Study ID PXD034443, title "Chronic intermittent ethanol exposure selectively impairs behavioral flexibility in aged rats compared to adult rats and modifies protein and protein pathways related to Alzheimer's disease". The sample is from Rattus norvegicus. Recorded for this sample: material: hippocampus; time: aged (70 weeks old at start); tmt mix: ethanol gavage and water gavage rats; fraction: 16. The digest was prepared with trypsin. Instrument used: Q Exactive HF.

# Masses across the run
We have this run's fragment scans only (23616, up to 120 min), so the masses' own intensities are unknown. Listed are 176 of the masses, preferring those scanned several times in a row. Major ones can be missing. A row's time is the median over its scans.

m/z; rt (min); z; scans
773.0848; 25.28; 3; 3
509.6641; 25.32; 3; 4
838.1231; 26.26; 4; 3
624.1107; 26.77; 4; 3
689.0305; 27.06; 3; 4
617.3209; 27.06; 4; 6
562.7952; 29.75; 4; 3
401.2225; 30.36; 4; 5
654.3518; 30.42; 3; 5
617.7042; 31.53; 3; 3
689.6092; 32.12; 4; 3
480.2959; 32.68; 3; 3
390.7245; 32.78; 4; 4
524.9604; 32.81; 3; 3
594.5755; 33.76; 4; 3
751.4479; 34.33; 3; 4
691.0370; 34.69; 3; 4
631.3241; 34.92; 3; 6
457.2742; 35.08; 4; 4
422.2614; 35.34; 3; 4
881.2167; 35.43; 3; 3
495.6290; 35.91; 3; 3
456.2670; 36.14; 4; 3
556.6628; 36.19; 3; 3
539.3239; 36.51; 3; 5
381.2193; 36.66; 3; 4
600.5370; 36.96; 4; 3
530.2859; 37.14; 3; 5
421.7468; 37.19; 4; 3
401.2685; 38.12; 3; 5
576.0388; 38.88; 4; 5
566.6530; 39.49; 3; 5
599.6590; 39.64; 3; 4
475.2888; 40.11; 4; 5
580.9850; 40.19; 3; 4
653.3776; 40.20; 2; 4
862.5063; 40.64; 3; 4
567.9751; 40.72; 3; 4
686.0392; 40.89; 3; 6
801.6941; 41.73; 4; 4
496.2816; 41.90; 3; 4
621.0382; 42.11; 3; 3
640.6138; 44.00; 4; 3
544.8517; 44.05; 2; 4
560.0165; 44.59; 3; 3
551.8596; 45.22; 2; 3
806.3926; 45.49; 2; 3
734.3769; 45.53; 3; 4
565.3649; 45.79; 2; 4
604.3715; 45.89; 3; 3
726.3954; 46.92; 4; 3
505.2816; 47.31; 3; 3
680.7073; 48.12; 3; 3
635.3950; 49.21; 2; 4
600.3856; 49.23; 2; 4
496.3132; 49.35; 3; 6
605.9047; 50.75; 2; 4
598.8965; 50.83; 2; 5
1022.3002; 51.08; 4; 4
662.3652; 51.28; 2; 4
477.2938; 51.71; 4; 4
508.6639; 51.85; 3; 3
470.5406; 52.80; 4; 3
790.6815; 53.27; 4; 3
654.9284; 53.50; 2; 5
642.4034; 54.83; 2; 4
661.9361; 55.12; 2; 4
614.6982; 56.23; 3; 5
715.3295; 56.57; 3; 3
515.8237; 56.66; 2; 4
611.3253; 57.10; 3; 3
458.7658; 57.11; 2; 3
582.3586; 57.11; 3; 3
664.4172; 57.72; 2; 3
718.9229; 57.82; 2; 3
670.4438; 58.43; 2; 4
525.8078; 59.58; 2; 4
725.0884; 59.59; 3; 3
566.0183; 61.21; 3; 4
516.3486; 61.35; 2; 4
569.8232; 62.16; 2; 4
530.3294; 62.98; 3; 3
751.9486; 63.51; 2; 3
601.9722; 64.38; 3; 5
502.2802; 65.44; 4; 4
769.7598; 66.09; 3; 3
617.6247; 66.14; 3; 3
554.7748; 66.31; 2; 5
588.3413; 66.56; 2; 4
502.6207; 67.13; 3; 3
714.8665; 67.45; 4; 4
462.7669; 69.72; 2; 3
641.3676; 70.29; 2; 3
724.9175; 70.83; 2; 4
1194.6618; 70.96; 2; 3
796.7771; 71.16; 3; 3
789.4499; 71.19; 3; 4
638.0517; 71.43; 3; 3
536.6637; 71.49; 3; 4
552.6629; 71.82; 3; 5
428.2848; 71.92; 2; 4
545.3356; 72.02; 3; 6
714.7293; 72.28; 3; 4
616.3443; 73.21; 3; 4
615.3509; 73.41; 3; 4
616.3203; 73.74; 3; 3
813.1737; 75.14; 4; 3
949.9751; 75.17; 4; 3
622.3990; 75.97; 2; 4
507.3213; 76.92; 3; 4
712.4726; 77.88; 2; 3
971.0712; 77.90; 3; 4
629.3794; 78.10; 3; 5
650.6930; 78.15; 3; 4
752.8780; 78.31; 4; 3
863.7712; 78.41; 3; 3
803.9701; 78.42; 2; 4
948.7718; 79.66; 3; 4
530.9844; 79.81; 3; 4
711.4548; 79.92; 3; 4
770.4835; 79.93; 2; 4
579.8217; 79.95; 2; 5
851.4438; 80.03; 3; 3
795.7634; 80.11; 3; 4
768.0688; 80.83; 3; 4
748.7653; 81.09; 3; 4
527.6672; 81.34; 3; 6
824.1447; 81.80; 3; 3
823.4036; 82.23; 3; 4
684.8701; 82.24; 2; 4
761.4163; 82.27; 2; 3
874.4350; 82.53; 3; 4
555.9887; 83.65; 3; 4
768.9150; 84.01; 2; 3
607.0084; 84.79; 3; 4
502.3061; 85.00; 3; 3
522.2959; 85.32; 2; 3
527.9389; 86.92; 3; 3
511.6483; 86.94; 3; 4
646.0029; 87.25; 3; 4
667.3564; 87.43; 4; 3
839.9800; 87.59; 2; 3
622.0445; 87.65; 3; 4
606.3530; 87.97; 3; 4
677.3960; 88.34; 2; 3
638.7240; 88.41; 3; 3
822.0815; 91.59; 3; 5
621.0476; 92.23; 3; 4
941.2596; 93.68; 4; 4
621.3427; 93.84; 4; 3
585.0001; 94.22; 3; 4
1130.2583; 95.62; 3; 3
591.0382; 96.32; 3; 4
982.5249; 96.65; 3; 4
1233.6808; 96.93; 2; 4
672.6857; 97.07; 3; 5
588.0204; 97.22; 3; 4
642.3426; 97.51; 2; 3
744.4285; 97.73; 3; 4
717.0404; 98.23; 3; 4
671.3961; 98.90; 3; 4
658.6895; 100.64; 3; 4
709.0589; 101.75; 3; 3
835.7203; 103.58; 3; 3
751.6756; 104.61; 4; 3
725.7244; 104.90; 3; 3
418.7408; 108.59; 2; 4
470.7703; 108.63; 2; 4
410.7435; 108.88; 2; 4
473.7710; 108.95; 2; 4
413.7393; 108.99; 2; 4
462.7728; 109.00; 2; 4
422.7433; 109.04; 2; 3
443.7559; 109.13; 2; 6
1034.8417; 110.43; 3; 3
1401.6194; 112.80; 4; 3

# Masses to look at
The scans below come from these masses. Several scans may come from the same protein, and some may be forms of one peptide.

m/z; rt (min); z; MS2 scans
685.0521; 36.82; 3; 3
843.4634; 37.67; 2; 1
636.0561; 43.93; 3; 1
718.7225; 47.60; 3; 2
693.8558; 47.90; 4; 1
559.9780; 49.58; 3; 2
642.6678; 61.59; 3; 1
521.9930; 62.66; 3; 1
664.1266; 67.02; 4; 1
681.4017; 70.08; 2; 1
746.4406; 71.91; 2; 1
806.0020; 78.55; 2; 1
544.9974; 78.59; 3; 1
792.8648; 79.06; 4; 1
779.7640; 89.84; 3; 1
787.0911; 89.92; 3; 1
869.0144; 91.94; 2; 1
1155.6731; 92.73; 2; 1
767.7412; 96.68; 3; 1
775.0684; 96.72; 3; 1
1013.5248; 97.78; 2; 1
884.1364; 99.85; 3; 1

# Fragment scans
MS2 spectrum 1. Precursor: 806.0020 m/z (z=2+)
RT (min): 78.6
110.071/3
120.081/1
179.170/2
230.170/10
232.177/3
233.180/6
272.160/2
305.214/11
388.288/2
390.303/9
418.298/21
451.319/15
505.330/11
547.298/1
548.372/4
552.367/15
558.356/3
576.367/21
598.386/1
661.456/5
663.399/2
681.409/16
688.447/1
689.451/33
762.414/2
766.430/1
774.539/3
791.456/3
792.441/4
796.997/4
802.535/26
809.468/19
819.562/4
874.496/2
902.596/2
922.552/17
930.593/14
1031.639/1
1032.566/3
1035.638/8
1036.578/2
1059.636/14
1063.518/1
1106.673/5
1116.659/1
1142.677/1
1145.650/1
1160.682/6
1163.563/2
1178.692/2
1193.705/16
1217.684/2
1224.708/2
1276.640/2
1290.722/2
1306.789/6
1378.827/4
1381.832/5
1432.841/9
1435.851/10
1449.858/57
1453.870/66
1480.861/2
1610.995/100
Interpreted peaks:
* 451.319 = y1+ +K[+304.2071]
* 552.367 = y2+ +T
* 681.409 = y3+ +E
* 809.468 = y4+ +Q
* 922.552 = y5+ +L
* 1035.638 = y6+ +L
* 1106.673 = y7+ +A
* 1193.705 = y8+ +S
* 418.298 = b1+ +[+304.2071]-L
* 505.330 = b2+ +S
* 576.367 = b3+ +A
* 689.451 = b4+ +L
* 802.535 = b5+ +L
* 930.593 = b6+ +Q
* 1059.636 = b7+ +E
* 1160.682 = b8+ +T
* 663.399 = y3-H2O+
* 791.456 = y4-H2O+
* 792.441 = y4-NH3+
* 558.356 = b3-H2O+
* 1142.677 = b8-H2O+
* 390.303 = a1+
* 548.372 = a3+
* 661.456 = a4+
* 774.539 = a5+
* 902.596 = a6+
* 1031.639 = a7+
* 796.997 = p-H2O++
* 1610.995 = p+
* 272.160 = SAL internal
* 305.214 = whole tag
First choice: [+304.2071]-LSALLQETK[+304.2071], very high

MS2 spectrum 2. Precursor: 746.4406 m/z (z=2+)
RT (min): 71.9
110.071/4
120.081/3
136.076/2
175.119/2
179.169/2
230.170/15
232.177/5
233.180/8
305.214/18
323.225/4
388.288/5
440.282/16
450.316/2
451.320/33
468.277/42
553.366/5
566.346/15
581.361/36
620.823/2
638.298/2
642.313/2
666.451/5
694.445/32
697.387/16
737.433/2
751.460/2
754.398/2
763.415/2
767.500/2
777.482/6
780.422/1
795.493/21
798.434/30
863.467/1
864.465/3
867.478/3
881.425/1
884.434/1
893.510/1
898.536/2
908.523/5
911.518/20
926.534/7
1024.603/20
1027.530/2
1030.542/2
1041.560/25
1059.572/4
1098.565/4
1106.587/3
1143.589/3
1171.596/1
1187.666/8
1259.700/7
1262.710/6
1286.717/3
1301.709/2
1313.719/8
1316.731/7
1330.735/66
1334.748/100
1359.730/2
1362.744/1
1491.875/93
Interpreted peaks:
* 451.320 = y1+ +K[+304.2071]
* 566.346 = y2+ +D
* 697.387 = y3+ +M
* 798.434 = y4+ +T
* 911.518 = y5+ +L
* 1024.603 = y6+ +L
* 468.277 = b1+ +[+304.2071]-Y
* 581.361 = b2+ +L
* 694.445 = b3+ +L
* 795.493 = b4+ +T
* 926.534 = b5+ +M
* 1041.560 = b6+ +D
* 780.422 = y4-H2O+
* 893.510 = y5-H2O+
* 777.482 = b4-H2O+
* 908.523 = b5-H2O+
* 440.282 = a1+
* 553.366 = a2+
* 666.451 = a3+
* 767.500 = a4+
* 898.536 = a5+
* 737.433 = p-H2O++
* 1491.875 = p+
* 136.076 = imm(Y)
* 305.214 = whole tag
First choice: [+304.2071]-YLLTMDK[+304.2071], very high

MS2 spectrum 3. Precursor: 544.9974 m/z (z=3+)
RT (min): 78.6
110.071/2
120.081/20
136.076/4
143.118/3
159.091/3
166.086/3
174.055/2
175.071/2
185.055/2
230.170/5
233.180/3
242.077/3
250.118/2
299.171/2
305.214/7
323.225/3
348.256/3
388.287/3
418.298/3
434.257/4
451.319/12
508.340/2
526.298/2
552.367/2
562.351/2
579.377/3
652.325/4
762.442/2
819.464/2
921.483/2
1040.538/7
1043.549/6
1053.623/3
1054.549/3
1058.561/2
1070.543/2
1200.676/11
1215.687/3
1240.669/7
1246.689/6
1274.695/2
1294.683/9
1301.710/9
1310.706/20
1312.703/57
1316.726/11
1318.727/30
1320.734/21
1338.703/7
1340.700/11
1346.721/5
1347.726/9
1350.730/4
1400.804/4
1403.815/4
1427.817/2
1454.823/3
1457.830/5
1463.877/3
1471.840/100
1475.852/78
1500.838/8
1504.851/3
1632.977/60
Interpreted peaks: none made
First choice: unassigned

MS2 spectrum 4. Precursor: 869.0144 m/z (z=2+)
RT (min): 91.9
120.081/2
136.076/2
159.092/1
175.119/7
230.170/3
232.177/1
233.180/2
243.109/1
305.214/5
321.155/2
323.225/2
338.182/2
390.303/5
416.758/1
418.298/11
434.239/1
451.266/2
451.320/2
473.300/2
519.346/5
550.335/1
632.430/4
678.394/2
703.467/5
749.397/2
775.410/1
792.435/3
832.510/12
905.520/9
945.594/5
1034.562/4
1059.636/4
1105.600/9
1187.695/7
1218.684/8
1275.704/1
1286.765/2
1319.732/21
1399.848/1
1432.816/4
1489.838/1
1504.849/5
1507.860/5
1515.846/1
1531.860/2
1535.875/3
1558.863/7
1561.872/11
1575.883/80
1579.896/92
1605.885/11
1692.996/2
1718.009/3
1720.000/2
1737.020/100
Interpreted peaks:
* 175.119 = y1+ +R
* 338.182 = y2+ +Y
* 451.266 = y3+ +L
* 550.335 = y4+ +V
* 678.394 = y5+ +Q
* 792.435 = y6+ +N
* 905.520 = y7+ +L
* 1034.562 = y8+ +E
* 1105.600 = y9+ +A
* 1218.684 = y10+ +L
* 1319.732 = y11+ +T
* 418.298 = b1+ +[+304.2071]-L
* 519.346 = b2+ +T
* 632.430 = b3+ +L
* 703.467 = b4+ +A
* 832.510 = b5+ +E
* 945.594 = b6+ +L
* 1059.636 = b7+ +N
* 1187.695 = b8+ +Q
* 1286.765 = b9+ +V
* 1399.848 = b10+ +L
* 321.155 = y2-NH3+
* 434.239 = y3-NH3+
* 775.410 = y6-NH3+
* 390.303 = a1+
* 1737.020 = p+
* 136.076 = imm(Y)
* 305.214 = whole tag
First choice: [+304.2071]-LTLAELNQVLYR, very high

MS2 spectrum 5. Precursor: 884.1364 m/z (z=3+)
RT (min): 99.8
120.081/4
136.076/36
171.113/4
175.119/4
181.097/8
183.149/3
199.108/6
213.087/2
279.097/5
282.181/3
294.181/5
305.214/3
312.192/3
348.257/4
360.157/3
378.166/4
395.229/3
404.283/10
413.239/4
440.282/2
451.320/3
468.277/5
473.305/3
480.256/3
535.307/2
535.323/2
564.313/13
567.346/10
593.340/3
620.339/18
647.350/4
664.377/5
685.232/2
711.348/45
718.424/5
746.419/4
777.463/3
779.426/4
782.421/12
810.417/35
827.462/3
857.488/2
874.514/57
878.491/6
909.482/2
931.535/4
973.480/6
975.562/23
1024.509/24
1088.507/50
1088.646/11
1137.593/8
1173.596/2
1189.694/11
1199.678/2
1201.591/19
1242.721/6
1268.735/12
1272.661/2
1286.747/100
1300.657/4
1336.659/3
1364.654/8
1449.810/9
Interpreted peaks:
* 175.119 = y1+ +R
* 480.256 = y4+ +AYA
* 593.340 = y5+ +I
* 664.377 = y6+ +A
* 777.463 = y7+ +L
* 874.514 = y8+ +P
* 975.562 = y9+ +T
* 1088.646 = y10+ +L
* 1189.694 = y11+ +T
* 1286.747 = y12+ +P
* 1449.810 = y13+ +Y
* 404.283 = b1+ +[+304.2071]-V
* 564.313 = b2+ +C[+57.0215]
* 711.348 = b3+ +M[+15.9949]
* 810.417 = b4+ +V
* 973.480 = b5+ +Y
* 1088.507 = b6+ +D
* 1201.591 = b7+ +L
* 1364.654 = b8+ +Y
* 647.350 = y6-NH3+
* 857.488 = y8-NH3+
* 1268.735 = y12-H2O+
* 746.419 = b4-CH4SO+
* 909.482 = b5-CH4SO+
* 1024.509 = b6-CH4SO+
* 1137.593 = b7-CH4SO+
* 1300.657 = b8-CH4SO+
* 782.421 = a4+
* 1173.596 = a7+
* 1336.659 = a8+
* 171.113 = PT-CO internal
* 181.097 = PT-H2O internal
* 199.108 = PT internal
* 279.097 = YD internal
* 282.181 = PLA internal
* 294.181 = PTL-H2O internal
* 312.192 = PTL internal
* 378.166 = VYD internal
* 413.239 = PTLT internal
* 136.076 = imm(Y)
* 305.214 = whole tag
First choice: [+304.2071]-VC[+57.0215]M[+15.9949]VYDLYPTLTPLAIAYAR, very high

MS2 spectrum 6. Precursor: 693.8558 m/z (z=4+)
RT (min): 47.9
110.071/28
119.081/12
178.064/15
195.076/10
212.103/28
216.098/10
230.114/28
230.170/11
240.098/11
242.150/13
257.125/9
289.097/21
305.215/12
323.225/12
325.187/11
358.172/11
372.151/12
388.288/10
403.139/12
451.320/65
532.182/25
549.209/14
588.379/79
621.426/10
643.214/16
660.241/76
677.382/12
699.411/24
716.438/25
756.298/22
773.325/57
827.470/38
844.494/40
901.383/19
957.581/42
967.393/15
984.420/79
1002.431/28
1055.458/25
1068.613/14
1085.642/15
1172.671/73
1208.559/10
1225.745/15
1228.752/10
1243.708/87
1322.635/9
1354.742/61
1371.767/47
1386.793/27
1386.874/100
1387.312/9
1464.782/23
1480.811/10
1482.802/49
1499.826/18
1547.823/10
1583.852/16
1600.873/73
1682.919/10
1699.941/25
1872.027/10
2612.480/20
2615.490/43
Interpreted peaks:
* 451.320 = y1+ +K[+304.2071]
* 588.379 = y2+ +H
* 716.438 = y3+ +Q
* 844.494 = y4+ +Q
* 957.581 = y5+ +I
* 1085.642 = y6+ +Q
* 1172.671 = y7+ +S
* 1243.708 = y8+ +A
* 1371.767 = y9+ +Q
* 1499.826 = y10+ +Q
* 1600.873 = y11+ +T
* 1699.941 = y12+ +V
* 1872.027 = y14+ +TA
* 289.097 = b2+ +C[+57.0215]Q
* 403.139 = b3+ +N
* 532.182 = b4+ +E
* 660.241 = b5+ +Q
* 773.325 = b6+ +L
* 901.383 = b7+ +Q
* 1002.431 = b8+ +T
* 699.411 = y3-NH3+
* 827.470 = y4-NH3+
* 1068.613 = y6-NH3+
* 1354.742 = y9-NH3+
* 677.382 = y9-H2O++
* 1482.802 = y10-NH3+
* 1583.852 = y11-NH3+
* 1682.919 = y12-NH3+
* 643.214 = b5-NH3+
* 756.298 = b6-NH3+
* 984.420 = b8-H2O+
* 1055.458 = b9-H2O+
* 212.103 = QT-H2O internal
* 216.098 = SQ internal
* 230.114 = QT internal
* 242.150 = QL internal
* 257.125 = QQ internal
* 358.172 = TQQ internal
* 372.151 = QNE internal
* 110.071 = imm(H)
* 305.215 = whole tag
First choice: C[+57.0215]QNEQLQTAVTQQASQIQQHK[+304.2071], very high

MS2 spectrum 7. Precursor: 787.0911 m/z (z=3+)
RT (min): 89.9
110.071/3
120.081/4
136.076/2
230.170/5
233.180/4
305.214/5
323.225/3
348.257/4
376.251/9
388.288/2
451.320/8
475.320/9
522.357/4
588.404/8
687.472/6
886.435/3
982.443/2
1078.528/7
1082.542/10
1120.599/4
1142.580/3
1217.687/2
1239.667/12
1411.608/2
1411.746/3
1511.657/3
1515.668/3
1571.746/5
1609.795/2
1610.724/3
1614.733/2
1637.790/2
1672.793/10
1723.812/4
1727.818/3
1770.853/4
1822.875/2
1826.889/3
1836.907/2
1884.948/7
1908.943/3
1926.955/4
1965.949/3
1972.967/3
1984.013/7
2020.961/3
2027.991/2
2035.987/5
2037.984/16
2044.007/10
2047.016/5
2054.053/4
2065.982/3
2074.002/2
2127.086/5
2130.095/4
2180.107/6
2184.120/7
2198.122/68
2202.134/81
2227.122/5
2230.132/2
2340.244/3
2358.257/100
Interpreted peaks:
* 451.320 = y1+ +K[+304.2071]
* 522.357 = y2+ +A
* 1217.687 = y9+
* 1571.746 = y12+ +GC[+57.0215]D[+21.9819]
* 1672.793 = y13+ +T
* 886.435 = y14++ +V
* 1884.948 = y15+ +L
* 1984.013 = y16+ +V
* 376.251 = b1+ +[+304.2071]-A
* 475.320 = b2+ +V
* 588.404 = b3+ +L
* 687.472 = b4+ +V
* 1142.580 = b8+
* 1637.790 = b13+
* 1908.943 = b16+ +SLA
* 348.257 = a1+
* 1609.795 = a13+
* 120.081 = imm(F)
* 305.214 = whole tag
First choice: [+304.2071]-AVLVTGC[+57.0215]DSGFGFSLAK[+304.2071] with a sodium ion in place of a proton (+21.982 Da) (unlocalised), high

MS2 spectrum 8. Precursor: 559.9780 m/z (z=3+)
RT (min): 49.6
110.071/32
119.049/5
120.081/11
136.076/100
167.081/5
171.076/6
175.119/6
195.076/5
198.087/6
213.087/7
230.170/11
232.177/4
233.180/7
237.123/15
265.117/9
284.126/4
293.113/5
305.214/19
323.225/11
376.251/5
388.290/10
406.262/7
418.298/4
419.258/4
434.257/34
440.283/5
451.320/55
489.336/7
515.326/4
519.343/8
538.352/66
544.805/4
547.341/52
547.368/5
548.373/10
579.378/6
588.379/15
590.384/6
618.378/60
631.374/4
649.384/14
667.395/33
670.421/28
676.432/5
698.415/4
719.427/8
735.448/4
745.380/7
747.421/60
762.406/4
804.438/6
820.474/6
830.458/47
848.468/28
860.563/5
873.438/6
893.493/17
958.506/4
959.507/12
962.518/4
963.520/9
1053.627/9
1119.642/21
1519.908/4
Interpreted peaks:
* 451.320 = y1+ +K[+304.2071]
* 538.352 = y2+ +S
* 667.395 = y3+ +E
* 830.458 = y4+ +Y
* 434.257 = b1+ +[+304.2071]-E
* 547.341 = b2+ +L
* 618.378 = b3+ +A
* 747.421 = b4+ +E
* 848.468 = b5+ +T
* 649.384 = y3-H2O+
* 406.262 = a1+
* 519.343 = a2+
* 590.384 = a3+
* 719.427 = a4+
* 820.474 = a5+
* 237.123 = TY-CO internal
* 265.117 = TY internal
* 293.113 = YE internal
* 136.076 = imm(Y)
* 305.214 = whole tag
First choice: [+304.2071]-ELAETYESK[+304.2071], very high

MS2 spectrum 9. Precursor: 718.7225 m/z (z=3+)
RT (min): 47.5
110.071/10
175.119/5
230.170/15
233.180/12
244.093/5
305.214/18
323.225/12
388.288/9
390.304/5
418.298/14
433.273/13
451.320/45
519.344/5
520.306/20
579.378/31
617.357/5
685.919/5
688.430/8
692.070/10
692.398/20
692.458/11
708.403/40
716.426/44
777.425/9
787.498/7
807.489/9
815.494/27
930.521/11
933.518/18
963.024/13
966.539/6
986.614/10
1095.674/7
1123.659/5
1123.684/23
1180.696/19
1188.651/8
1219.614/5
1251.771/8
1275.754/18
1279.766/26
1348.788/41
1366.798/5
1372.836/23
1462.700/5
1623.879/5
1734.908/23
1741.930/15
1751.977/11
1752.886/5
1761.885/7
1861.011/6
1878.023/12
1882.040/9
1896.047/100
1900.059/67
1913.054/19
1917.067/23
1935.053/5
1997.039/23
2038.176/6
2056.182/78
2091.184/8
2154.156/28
Interpreted peaks:
* 451.320 = y1+ +K[+304.2071]
* 579.378 = y2+ +Q
* 692.458 = y3+ +I
* 807.489 = y4+ +D
* 433.273 = b1+ +[+304.2071]-Q
* 520.306 = b2+ +S
* 617.357 = b3+ +P
* 716.426 = b4+ +V
* 815.494 = b5+ +V
* 930.521 = b6+ +N[+0.9840]
* 1219.614 = b9+ +SSD
* 1462.700 = b11+ +QD
* 688.430 = a4+
* 787.498 = a5+
* 2154.156 = p+
* 305.214 = whole tag
First choice: [+304.2071]-QSPVVN[+0.9840]SSDQDIQK[+304.2071], very high

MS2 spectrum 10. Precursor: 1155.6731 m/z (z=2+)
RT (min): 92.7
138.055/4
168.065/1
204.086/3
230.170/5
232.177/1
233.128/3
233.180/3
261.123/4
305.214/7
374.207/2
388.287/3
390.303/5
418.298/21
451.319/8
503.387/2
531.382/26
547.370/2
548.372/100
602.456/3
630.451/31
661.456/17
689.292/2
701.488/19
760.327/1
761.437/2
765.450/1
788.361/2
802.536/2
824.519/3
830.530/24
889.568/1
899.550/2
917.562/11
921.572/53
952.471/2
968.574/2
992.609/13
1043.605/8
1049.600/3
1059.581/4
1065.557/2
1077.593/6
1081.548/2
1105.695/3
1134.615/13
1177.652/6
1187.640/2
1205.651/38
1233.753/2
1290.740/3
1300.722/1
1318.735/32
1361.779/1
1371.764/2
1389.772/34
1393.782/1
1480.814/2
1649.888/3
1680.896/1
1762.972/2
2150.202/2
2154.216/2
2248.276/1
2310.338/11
Interpreted peaks:
* 451.319 = y1+ +K[+304.2071]
* 548.372 = y2+ +P
* 661.456 = y3+ +L
* 824.519 = y4+ +Y
* 921.572 = y5+ +P
* 992.609 = y6+ +A
* 1105.695 = y7+ +L
* 1233.753 = y9+ +GA
* 1393.782 = y10+ +C[+57.0215]
* 1480.814 = y11+ +S
* 1680.896 = y13+ +AE
* 418.298 = b1+ +[+304.2071]-L
* 531.382 = b2+ +L
* 630.451 = b3+ +V
* 701.488 = b4+ +A
* 830.530 = b5+ +E
* 917.562 = b6+ +S
* 1077.593 = b7+ +C[+57.0215]
* 1134.615 = b8+ +G
* 1205.651 = b9+ +A
* 1318.735 = b10+ +L
* 1389.772 = b11+ +A
* 1649.888 = b13+ +PY
* 1762.972 = b14+ +L
* 899.550 = b6-H2O+
* 1059.581 = b7-H2O+
* 1187.640 = b9-H2O+
* 1300.722 = b10-H2O+
* 1371.764 = b11-H2O+
* 390.303 = a1+
* 503.387 = a2+
* 602.456 = a3+
* 802.536 = a5+
* 889.568 = a6+
* 1049.600 = a7+
* 1177.652 = a9+
* 1290.740 = a10+
* 1361.779 = a11+
* 2310.338 = p+
* 233.128 = PY-CO internal
* 261.123 = PY internal
* 374.207 = PYL internal
* 305.214 = whole tag
First choice: [+304.2071]-LLVAESC[+57.0215]GALAPYLPK[+304.2071], very high

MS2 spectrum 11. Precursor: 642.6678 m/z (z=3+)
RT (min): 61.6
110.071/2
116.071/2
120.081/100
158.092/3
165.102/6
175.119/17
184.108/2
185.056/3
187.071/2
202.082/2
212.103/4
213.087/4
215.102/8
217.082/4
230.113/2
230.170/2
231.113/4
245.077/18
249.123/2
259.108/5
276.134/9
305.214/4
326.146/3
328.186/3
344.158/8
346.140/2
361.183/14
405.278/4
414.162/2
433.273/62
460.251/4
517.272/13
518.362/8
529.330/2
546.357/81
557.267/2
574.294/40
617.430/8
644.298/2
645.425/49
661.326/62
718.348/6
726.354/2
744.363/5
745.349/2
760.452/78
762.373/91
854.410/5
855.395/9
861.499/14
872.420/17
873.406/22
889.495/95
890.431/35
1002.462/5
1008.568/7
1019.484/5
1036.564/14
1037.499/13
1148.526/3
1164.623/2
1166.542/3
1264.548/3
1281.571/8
Interpreted peaks:
* 175.119 = y1+ +R
* 361.183 = y3+ +GE
* 460.251 = y4+ +V
* 517.272 = y5+ +G
* 574.294 = y6+ +G
* 661.326 = y7+ +S
* 762.373 = y8+ +T
* 890.431 = y9+ +Q
* 1037.499 = y10+ +F
* 1166.542 = y11+ +E
* 1281.571 = y12+ +D
* 433.273 = b1+ +[+304.2071]-Q
* 546.357 = b2+ +L
* 645.425 = b3+ +V
* 760.452 = b4+ +D
* 889.495 = b5+ +E
* 1036.564 = b6+ +F
* 1164.623 = b7+ +Q
* 158.092 = y1-NH3+
* 344.158 = y3-NH3+
* 557.267 = y6-NH3+
* 644.298 = y7-NH3+
* 744.363 = y8-H2O+
* 745.349 = y8-NH3+
* 872.420 = y9-H2O+
* 873.406 = y9-NH3+
* 1019.484 = y10-H2O+
* 1148.526 = y11-H2O+
* 1264.548 = y12-NH3+
* 529.330 = b2-NH3+
* 405.278 = a1+
* 518.362 = a2+
* 617.430 = a3+
* 861.499 = a5+
* 1008.568 = a6+
* 187.071 = GE internal
* 202.082 = SGG internal
* 212.103 = QT-H2O internal
* 215.102 = VD internal
* 217.082 = DE-CO internal
* 230.113 = QT internal
* 245.077 = DE internal
* 276.134 = FQ internal
* 328.186 = LVD internal
* 120.081 = imm(F)
* 305.214 = whole tag
First choice: [+304.2071]-QLVDEFQTSGGVGER, very high

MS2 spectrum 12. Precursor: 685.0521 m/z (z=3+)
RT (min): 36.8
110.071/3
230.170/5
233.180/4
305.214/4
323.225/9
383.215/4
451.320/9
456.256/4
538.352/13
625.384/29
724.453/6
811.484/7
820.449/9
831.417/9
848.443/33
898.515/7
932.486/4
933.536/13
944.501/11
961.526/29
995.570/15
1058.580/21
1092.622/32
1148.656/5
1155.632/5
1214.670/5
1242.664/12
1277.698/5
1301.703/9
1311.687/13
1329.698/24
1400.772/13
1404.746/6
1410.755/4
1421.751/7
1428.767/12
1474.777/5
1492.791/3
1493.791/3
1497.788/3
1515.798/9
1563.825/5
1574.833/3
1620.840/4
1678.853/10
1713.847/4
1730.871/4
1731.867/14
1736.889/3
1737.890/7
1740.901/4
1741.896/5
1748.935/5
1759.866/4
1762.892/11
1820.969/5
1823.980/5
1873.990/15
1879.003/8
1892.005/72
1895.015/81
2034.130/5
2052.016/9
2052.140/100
Interpreted peaks:
* 451.320 = y1+ +K[+304.2071]
* 538.352 = y2+ +S
* 625.384 = y3+ +S
* 724.453 = y4+ +V
* 811.484 = y5+ +S
* 898.515 = y6+ +S
* 995.570 = y7+ +P
* 1092.622 = y8+ +P
* 848.443 = b4+
* 961.526 = b5+ +L
* 1058.580 = b6+ +P
* 1155.632 = b7+ +P
* 1242.664 = b8+ +S
* 1329.698 = b9+ +S
* 1428.767 = b10+ +V
* 1515.798 = b11+ +S
* 831.417 = b4-NH3+
* 944.501 = b5-NH3+
* 1311.687 = b9-H2O+
* 1410.755 = b10-H2O+
* 1497.788 = b11-H2O+
* 820.449 = a4+
* 933.536 = a5+
* 1214.670 = a8+
* 1301.703 = a9+
* 1400.772 = a10+
* 305.214 = whole tag
First choice: [+304.2071]-EREELPPSSVSSK[+304.2071], very high

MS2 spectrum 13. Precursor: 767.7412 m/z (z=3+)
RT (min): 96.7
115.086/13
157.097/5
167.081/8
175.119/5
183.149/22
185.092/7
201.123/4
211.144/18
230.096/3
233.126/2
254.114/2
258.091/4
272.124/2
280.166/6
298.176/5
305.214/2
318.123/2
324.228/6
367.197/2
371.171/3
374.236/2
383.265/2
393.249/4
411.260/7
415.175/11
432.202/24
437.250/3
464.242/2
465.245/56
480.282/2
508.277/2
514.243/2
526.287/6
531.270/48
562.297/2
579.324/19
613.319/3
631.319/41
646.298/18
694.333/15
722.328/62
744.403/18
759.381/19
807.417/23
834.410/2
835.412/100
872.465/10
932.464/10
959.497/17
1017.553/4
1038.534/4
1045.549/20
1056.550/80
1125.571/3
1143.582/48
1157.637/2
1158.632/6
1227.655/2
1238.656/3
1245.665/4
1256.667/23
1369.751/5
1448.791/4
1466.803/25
Interpreted peaks:
* 175.119 = y1+ +R
* 432.202 = y3+ +PC[+57.0215]
* 531.270 = y4+ +V
* 646.298 = y5+ +D
* 759.381 = y6+ +L
* 872.465 = y7+ +L
* 959.497 = y8+ +S
* 1056.550 = y9+ +P
* 1143.582 = y10+ +S
* 1256.667 = y11+ +L
* 1369.751 = y12+ +L
* 1466.803 = y13+ +P
* 465.245 = b1+ +[+304.2071]-C[+57.0215]
* 562.297 = b2+ +P
* 722.328 = b3+ +C[+57.0215]
* 835.412 = b4+ +L
* 932.464 = b5+ +P
* 1045.549 = b6+ +L
* 1158.632 = b7+ +L
* 1245.665 = b8+ +S
* 318.123 = y2-NH3+
* 415.175 = y3-NH3+
* 514.243 = y4-NH3+
* 1038.534 = y9-H2O+
* 1125.571 = y10-H2O+
* 1238.656 = y11-H2O+
* 1448.791 = y13-H2O+
* 1227.655 = b8-H2O+
* 437.250 = a1+
* 694.333 = a3+
* 807.417 = a4+
* 1017.553 = a6+
* 157.097 = SP-CO internal
* 167.081 = SP-H2O internal
* 183.149 = LP-CO internal
* 185.092 = SP internal
* 201.123 = LS internal
* 211.144 = LP internal
* 230.096 = PC[+57.0215]-CO internal
* 254.114 = SPS-H2O internal
* 258.091 = PC[+57.0215] internal
* 272.124 = SPS internal
* 280.166 = LSP-H2O internal
* 298.176 = LSP internal
* 324.228 = LPL internal
* 411.260 = PLLS internal
* 526.287 = PSLLD internal
* 305.214 = whole tag
First choice: [+304.2071]-C[+57.0215]PC[+57.0215]LPLLSPSLLDVPC[+57.0215]R, very high

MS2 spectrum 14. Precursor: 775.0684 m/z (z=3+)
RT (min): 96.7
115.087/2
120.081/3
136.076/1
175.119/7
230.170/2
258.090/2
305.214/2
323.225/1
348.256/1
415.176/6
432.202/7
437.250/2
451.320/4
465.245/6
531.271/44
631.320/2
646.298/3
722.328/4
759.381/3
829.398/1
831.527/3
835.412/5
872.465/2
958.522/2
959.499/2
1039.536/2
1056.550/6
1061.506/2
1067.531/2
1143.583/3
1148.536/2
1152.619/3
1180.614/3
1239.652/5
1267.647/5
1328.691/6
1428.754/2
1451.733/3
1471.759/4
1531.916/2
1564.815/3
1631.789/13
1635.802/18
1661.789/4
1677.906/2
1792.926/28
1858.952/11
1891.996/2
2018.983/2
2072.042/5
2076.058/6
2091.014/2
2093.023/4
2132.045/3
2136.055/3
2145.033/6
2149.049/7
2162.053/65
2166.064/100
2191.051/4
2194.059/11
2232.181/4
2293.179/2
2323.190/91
Interpreted peaks: none made
First choice: unidentified

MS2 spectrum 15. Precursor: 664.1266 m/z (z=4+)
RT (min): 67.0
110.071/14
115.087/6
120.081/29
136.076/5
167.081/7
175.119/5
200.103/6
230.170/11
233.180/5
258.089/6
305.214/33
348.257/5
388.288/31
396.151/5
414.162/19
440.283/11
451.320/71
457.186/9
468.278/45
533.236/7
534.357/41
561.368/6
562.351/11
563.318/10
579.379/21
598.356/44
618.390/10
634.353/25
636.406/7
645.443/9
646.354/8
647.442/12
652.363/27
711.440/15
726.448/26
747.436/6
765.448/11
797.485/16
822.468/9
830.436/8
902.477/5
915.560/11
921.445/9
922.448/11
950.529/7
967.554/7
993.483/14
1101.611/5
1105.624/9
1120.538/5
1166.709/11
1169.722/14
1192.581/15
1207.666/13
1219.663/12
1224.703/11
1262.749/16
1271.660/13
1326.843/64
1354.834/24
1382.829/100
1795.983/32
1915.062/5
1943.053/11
Interpreted peaks:
* 451.320 = y1+ +K[+304.2071]
* 598.356 = y2+ +M[+15.9949]
* 711.440 = y3+ +L
* 1271.660 = y9+
* 468.278 = b1+ +[+304.2071]-Y
* 652.363 = b3+ +PS
* 765.448 = b4+ +L
* 822.468 = b5+ +G
* 950.529 = b6+ +Q
* 1382.829 = b7+ +K[+304.2071]
* 1795.983 = b12+
* 1943.053 = b13+ +F
* 534.357 = y2-CH4SO+
* 647.442 = y3-CH4SO+
* 1207.666 = y9-CH4SO+
* 634.353 = b3-H2O+
* 747.436 = b4-H2O+
* 440.283 = a1+
* 1354.834 = a7+
* 1915.062 = a13+
* 414.162 = PGGSD internal
* 561.368 = QK[+304.2071] internal
* 618.390 = GQK[+304.2071] internal
* 915.560 = PSLGQK[+304.2071] internal
* 120.081 = imm(F)
* 136.076 = imm(Y)
* 305.214 = whole tag
First choice: [+304.2071]-YPSLGQK[+304.2071]PGGSDFLM[+15.9949]K[+304.2071], very high

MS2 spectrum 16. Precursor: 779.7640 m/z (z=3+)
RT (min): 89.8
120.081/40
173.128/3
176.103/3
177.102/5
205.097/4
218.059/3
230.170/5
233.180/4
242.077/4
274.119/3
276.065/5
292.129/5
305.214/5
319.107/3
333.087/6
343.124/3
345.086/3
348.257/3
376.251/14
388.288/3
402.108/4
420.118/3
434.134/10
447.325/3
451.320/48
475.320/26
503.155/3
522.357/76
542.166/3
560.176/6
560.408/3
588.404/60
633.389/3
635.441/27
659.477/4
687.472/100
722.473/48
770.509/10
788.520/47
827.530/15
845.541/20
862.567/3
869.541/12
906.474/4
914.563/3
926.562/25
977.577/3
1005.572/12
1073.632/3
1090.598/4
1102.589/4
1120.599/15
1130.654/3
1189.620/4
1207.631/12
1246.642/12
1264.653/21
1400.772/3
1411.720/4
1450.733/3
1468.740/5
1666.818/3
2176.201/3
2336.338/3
Against scan 7, the neutral mass is about 21.98 Da lighter. Shared peaks include that scan's b1+, b2+, b3+, b4+, y1+ and y2+. Moved by the same mass: that scan's b8+ to 1120.599.
Interpreted peaks:
* 451.320 = y1+ +K[+304.2071]
* 522.357 = y2+ +A
* 635.441 = y3+ +L
* 722.473 = y4+ +S
* 869.541 = y5+ +F
* 926.562 = y6+ +G
* 1073.632 = y7+ +F
* 1130.654 = y8+ +G
* 376.251 = b1+ +[+304.2071]-A
* 475.320 = b2+ +V
* 588.404 = b3+ +L
* 687.472 = b4+ +V
* 788.520 = b5+ +T
* 845.541 = b6+ +G
* 1005.572 = b7+ +C[+57.0215]
* 1120.599 = b8+ +D
* 1207.631 = b9+ +S
* 1264.653 = b10+ +G
* 1411.720 = b11+ +F
* 1468.740 = b12+ +G
* 770.509 = b5-H2O+
* 827.530 = b6-H2O+
* 1102.589 = b8-H2O+
* 1189.620 = b9-H2O+
* 1246.642 = b10-H2O+
* 1450.733 = b12-H2O+
* 348.257 = a1+
* 447.325 = a2+
* 560.408 = a3+
* 659.477 = a4+
* 977.577 = a7+
* 177.102 = GF-CO internal
* 205.097 = GF internal
* 218.059 = GC[+57.0215] internal
* 274.119 = SGF-H2O internal
* 276.065 = C[+57.0215]D internal
* 292.129 = SGF internal
* 319.107 = TGC[+57.0215] internal
* 333.087 = GC[+57.0215]D internal
* 420.118 = GC[+57.0215]DS internal
* 434.134 = TGC[+57.0215]D internal
* 120.081 = imm(F)
* 305.214 = whole tag
First choice: [+304.2071]-AVLVTGC[+57.0215]DSGFGFSLAK[+304.2071], very high

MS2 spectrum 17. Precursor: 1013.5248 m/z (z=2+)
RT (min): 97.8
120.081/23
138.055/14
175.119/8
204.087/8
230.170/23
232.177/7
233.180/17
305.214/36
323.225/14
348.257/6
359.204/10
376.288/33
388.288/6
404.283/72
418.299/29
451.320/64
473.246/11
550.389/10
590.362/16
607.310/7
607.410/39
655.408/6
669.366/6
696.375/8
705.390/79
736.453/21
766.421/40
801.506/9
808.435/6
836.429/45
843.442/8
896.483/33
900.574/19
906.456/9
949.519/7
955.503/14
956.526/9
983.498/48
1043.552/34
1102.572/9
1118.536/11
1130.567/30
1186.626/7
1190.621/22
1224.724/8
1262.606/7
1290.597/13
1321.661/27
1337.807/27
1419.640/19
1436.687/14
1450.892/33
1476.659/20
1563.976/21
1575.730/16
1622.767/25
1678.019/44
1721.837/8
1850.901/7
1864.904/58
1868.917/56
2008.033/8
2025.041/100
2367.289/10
Interpreted peaks:
* 451.320 = y1+ +K[+304.2071]
* 550.389 = y2+ +V
* 607.410 = y3+ +G
* 736.453 = y4+ +E
* 896.483 = y5+ +C[+57.0215]
* 1043.552 = y6+ +F
* 1190.621 = y7+ +F
* 1321.661 = y8+ +M
* 1436.687 = y9+ +D
* 1622.767 = y10+ +W
* 404.283 = b1+ +[+304.2071]-V
* 590.362 = b2+ +W
* 705.390 = b3+ +D
* 836.429 = b4+ +M
* 983.498 = b5+ +F
* 1130.567 = b6+ +F
* 1290.597 = b7+ +C[+57.0215]
* 1419.640 = b8+ +E
* 1476.659 = b9+ +G
* 1575.730 = b10+ +V
* 376.288 = a1+
* 808.435 = a4+
* 955.503 = a5+
* 1102.572 = a6+
* 1262.606 = a7+
* 120.081 = imm(F)
* 305.214 = whole tag
First choice: [+304.2071]-VWDMFFC[+57.0215]EGVK[+304.2071], very high

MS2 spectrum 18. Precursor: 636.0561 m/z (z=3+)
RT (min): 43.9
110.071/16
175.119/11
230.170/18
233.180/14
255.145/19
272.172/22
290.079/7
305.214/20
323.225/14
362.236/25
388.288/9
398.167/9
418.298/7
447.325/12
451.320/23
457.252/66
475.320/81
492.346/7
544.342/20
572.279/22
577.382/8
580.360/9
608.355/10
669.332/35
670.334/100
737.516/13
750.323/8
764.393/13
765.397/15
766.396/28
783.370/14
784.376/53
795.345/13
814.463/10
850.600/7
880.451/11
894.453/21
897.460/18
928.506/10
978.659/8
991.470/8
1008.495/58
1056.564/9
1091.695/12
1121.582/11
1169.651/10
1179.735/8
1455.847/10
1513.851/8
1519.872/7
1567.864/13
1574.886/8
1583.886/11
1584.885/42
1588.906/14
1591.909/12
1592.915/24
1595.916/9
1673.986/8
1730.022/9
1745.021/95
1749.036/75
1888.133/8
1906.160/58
Interpreted peaks:
* 451.320 = y1+ +K[+304.2071]
* 580.360 = y2+ +E
* 814.463 = y4+ +SF
* 928.506 = y5+ +N
* 1056.564 = y6+ +Q
* 1169.651 = y7+ +I
* 737.516 = b1+ +[+304.2071]-K[+304.2071]
* 850.600 = b2+ +I
* 978.659 = b3+ +Q
* 1179.735 = b5+ +NS
* 1455.847 = b7+ +FE
* 1906.160 = p+
* 305.214 = whole tag
First choice: [+304.2071]-K[+304.2071]IQNSFEK[+304.2071], high

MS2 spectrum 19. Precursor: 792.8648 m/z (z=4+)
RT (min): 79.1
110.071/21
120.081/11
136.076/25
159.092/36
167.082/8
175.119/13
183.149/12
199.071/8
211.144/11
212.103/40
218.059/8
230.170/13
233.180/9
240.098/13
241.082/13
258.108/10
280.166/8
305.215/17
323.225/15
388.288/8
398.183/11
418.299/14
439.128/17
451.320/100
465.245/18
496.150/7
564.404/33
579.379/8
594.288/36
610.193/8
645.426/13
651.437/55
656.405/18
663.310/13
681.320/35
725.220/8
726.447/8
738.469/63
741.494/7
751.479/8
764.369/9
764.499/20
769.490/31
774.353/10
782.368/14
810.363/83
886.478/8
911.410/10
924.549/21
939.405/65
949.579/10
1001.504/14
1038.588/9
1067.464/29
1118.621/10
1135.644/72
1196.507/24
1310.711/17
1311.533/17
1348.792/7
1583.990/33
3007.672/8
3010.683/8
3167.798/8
Interpreted peaks:
* 451.320 = y1+ +K[+304.2071]
* 564.404 = y2+ +L
* 651.437 = y3+ +S
* 738.469 = y4+ +S
* 924.549 = y5+ +W
* 1038.588 = y6+ +N
* 1135.644 = y7+ +P
* 465.245 = b1+ +[+304.2071]-C[+57.0215]
* 594.288 = b2+ +E
* 681.320 = b3+ +S
* 810.363 = b4+ +E
* 939.405 = b5+ +E
* 1067.464 = b6+ +Q
* 1196.507 = b7+ +E
* 1311.533 = b8+ +D
* 1118.621 = y7-NH3+
* 663.310 = b3-H2O+
* 782.368 = a4+
* 911.410 = a5+
* 183.149 = IP-CO internal
* 211.144 = IP internal
* 212.103 = PN internal
* 218.059 = GC[+57.0215] internal
* 240.098 = EQ-H2O internal
* 258.108 = EQ internal
* 398.183 = PNW internal
* 439.128 = C[+57.0215]YD internal
* 496.150 = GC[+57.0215]YD internal
* 136.076 = imm(Y)
* 159.092 = imm(W)
* 305.215 = whole tag
First choice: [+304.2071]-C[+57.0215]ESEEQEDGGGC[+57.0215]YDIPNWSSLK[+304.2071], very high

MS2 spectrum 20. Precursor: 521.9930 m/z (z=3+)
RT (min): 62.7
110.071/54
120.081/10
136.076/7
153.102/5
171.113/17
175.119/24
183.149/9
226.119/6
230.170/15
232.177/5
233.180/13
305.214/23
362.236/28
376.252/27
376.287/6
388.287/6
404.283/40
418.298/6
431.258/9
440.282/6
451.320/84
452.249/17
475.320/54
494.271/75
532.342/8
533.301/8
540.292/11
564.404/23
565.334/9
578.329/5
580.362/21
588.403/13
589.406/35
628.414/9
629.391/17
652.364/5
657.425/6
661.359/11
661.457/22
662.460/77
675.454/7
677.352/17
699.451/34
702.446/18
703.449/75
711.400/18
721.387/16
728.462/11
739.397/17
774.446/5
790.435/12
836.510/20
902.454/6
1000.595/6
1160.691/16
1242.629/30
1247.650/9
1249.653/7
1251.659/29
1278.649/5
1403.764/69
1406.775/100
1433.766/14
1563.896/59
Interpreted peaks:
* 175.119 = y1+ +R
* 628.414 = y5+
* 699.451 = y6+ +A
* 836.510 = y7+ +H
* 1160.691 = y10+ +PQV
* 404.283 = b1+ +[+304.2071]-V
* 629.391 = b3+ +PQ
* 728.462 = b4+ +V
* 376.287 = a1+
* 110.071 = imm(H)
* 305.214 = whole tag
First choice: [+304.2071]-VPQVHALNILR, very high

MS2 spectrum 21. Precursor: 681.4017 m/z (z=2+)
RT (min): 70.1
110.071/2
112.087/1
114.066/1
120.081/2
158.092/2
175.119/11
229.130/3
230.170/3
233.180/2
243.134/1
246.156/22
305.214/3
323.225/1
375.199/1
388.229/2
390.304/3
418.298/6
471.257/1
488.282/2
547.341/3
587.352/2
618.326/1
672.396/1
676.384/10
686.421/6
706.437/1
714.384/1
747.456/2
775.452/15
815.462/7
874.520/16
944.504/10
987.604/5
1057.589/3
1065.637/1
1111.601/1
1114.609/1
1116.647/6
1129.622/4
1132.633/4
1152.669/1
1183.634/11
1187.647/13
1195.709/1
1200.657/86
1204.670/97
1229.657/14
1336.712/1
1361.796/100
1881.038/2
Interpreted peaks:
* 175.119 = y1+ +R
* 246.156 = y2+ +A
* 375.199 = y3+ +E
* 488.282 = y4+ +L
* 587.352 = y5+ +V
* 686.421 = y6+ +V
* 815.462 = y7+ +E
* 944.504 = y8+ +E
* 418.298 = b1+ +[+304.2071]-I
* 547.341 = b2+ +E
* 676.384 = b3+ +E
* 775.452 = b4+ +V
* 874.520 = b5+ +V
* 987.604 = b6+ +L
* 1116.647 = b7+ +E
* 158.092 = y1-NH3+
* 229.130 = y2-NH3+
* 471.257 = y4-NH3+
* 390.304 = a1+
* 747.456 = a4+
* 672.396 = p-H2O++
* 1361.796 = p+
* 112.087 = imm(R-NH3)
* 305.214 = whole tag
First choice: [+304.2071]-IEEVVLEAR, very high

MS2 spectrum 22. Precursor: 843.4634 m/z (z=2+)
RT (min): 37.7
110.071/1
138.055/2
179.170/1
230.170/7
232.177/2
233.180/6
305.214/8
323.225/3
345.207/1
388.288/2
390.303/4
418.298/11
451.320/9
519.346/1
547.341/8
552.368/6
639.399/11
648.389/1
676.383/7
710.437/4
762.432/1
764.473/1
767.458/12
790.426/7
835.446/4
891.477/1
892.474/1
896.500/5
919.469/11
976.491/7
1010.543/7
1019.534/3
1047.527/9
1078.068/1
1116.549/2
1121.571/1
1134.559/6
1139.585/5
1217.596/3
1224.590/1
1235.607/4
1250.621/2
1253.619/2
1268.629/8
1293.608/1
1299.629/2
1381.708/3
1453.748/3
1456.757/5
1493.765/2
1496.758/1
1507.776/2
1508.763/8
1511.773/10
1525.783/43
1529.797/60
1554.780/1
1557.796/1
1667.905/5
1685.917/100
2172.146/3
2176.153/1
Interpreted peaks:
* 451.320 = y1+ +K[+304.2071]
* 552.368 = y2+ +T
* 639.399 = y3+ +S
* 710.437 = y4+ +A
* 767.458 = y5+ +G
* 896.500 = y6+ +E
* 1010.543 = y7+ +N
* 1139.585 = y8+ +E
* 1268.629 = y9+ +E
* 418.298 = b1+ +[+304.2071]-L
* 547.341 = b2+ +E
* 676.383 = b3+ +E
* 790.426 = b4+ +N
* 919.469 = b5+ +E
* 976.491 = b6+ +G
* 1047.527 = b7+ +A
* 1134.559 = b8+ +S
* 1235.607 = b9+ +T
* 1121.571 = y8-H2O+
* 1250.621 = y9-H2O+
* 1116.549 = b8-H2O+
* 1217.596 = b9-H2O+
* 390.303 = a1+
* 519.346 = a2+
* 648.389 = a3+
* 762.432 = a4+
* 891.477 = a5+
* 1019.534 = a7+
* 1685.917 = p+
* 305.214 = whole tag
First choice: [+304.2071]-LEENEGASTK[+304.2071], very high

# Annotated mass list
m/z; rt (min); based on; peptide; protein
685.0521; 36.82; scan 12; [+304.2071]-EREELPPSSVSSK[+304.2071]; Relch
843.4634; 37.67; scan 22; [+304.2071]-LEENEGASTK[+304.2071]; Uba2
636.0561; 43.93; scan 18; [+304.2071]-K[+304.2071]IQNSFEK[+304.2071]; Agl
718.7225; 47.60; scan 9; [+304.2071]-QSPVVN[+0.9840]SSDQDIQK[+304.2071]; Relch
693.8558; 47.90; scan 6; C[+57.0215]QNEQLQTAVTQQASQIQQHK[+304.2071]; Uso1
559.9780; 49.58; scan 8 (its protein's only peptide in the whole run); [+304.2071]-ELAETYESK[+304.2071]; Dock5 (rests on one peptide)
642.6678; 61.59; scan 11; [+304.2071]-QLVDEFQTSGGVGER; Crat
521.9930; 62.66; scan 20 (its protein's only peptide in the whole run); [+304.2071]-VPQVHALNILR; Thada (rests on one peptide)
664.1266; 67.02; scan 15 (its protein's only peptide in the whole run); [+304.2071]-YPSLGQK[+304.2071]PGGSDFLM[+15.9949]K[+304.2071]; Ensa (rests on one peptide)
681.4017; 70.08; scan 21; [+304.2071]-IEEVVLEAR; Agl
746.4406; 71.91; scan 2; [+304.2071]-YLLTMDK[+304.2071]; Uba2
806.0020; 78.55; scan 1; [+304.2071]-LSALLQETK[+304.2071]; Uso1
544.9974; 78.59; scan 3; unknown; -
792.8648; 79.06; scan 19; [+304.2071]-C[+57.0215]ESEEQEDGGGC[+57.0215]YDIPNWSSLK[+304.2071]; Agl
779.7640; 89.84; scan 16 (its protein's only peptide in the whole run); [+304.2071]-AVLVTGC[+57.0215]DSGFGFSLAK[+304.2071]; Bdh1 (rests on one peptide)
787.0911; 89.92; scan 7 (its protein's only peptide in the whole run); [+304.2071]-AVLVTGC[+57.0215]DSGFGFSLAK[+304.2071] with a sodium ion in place of a proton (+21.982 Da) (unlocalised); Bdh1 (rests on one peptide)
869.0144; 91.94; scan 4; [+304.2071]-LTLAELNQVLYR; Agl
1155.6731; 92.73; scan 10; [+304.2071]-LLVAESC[+57.0215]GALAPYLPK[+304.2071]; Relch
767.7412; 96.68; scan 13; [+304.2071]-C[+57.0215]PC[+57.0215]LPLLSPSLLDVPC[+57.0215]R; Agl
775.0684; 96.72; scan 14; unknown; -
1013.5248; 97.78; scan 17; [+304.2071]-VWDMFFC[+57.0215]EGVK[+304.2071]; Tbc1d10b
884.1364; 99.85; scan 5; [+304.2071]-VC[+57.0215]M[+15.9949]VYDLYPTLTPLAIAYAR; Atic

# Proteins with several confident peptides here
- Scans 1 and 6: 2 peptides of General vesicular transport factor p115 (Uso1, P41542). These scans cover residues 678-698 and 850-858 of its 959 residues.
- Scans 2 and 22: 2 peptides of SUMO-activating enzyme subunit 2 (Uba2, B1WC32). These scans cover residues 265-271 and 613-622 of its 639 residues.
- Scans 4, 13, 18, 19 and 21: 5 peptides of Glycogen debranching enzyme (Agl, A6HVA9). These scans cover residues 772-780, 899-932, 1053-1069 and 1330-1337 of its 1532 residues.
- Scans 9, 10 and 12: 3 peptides of RAB11-binding protein RELCH (Relch, A0A8I5ZRA1). These scans cover residues 421-434, 463-475 and 628-643 of its 1226 residues.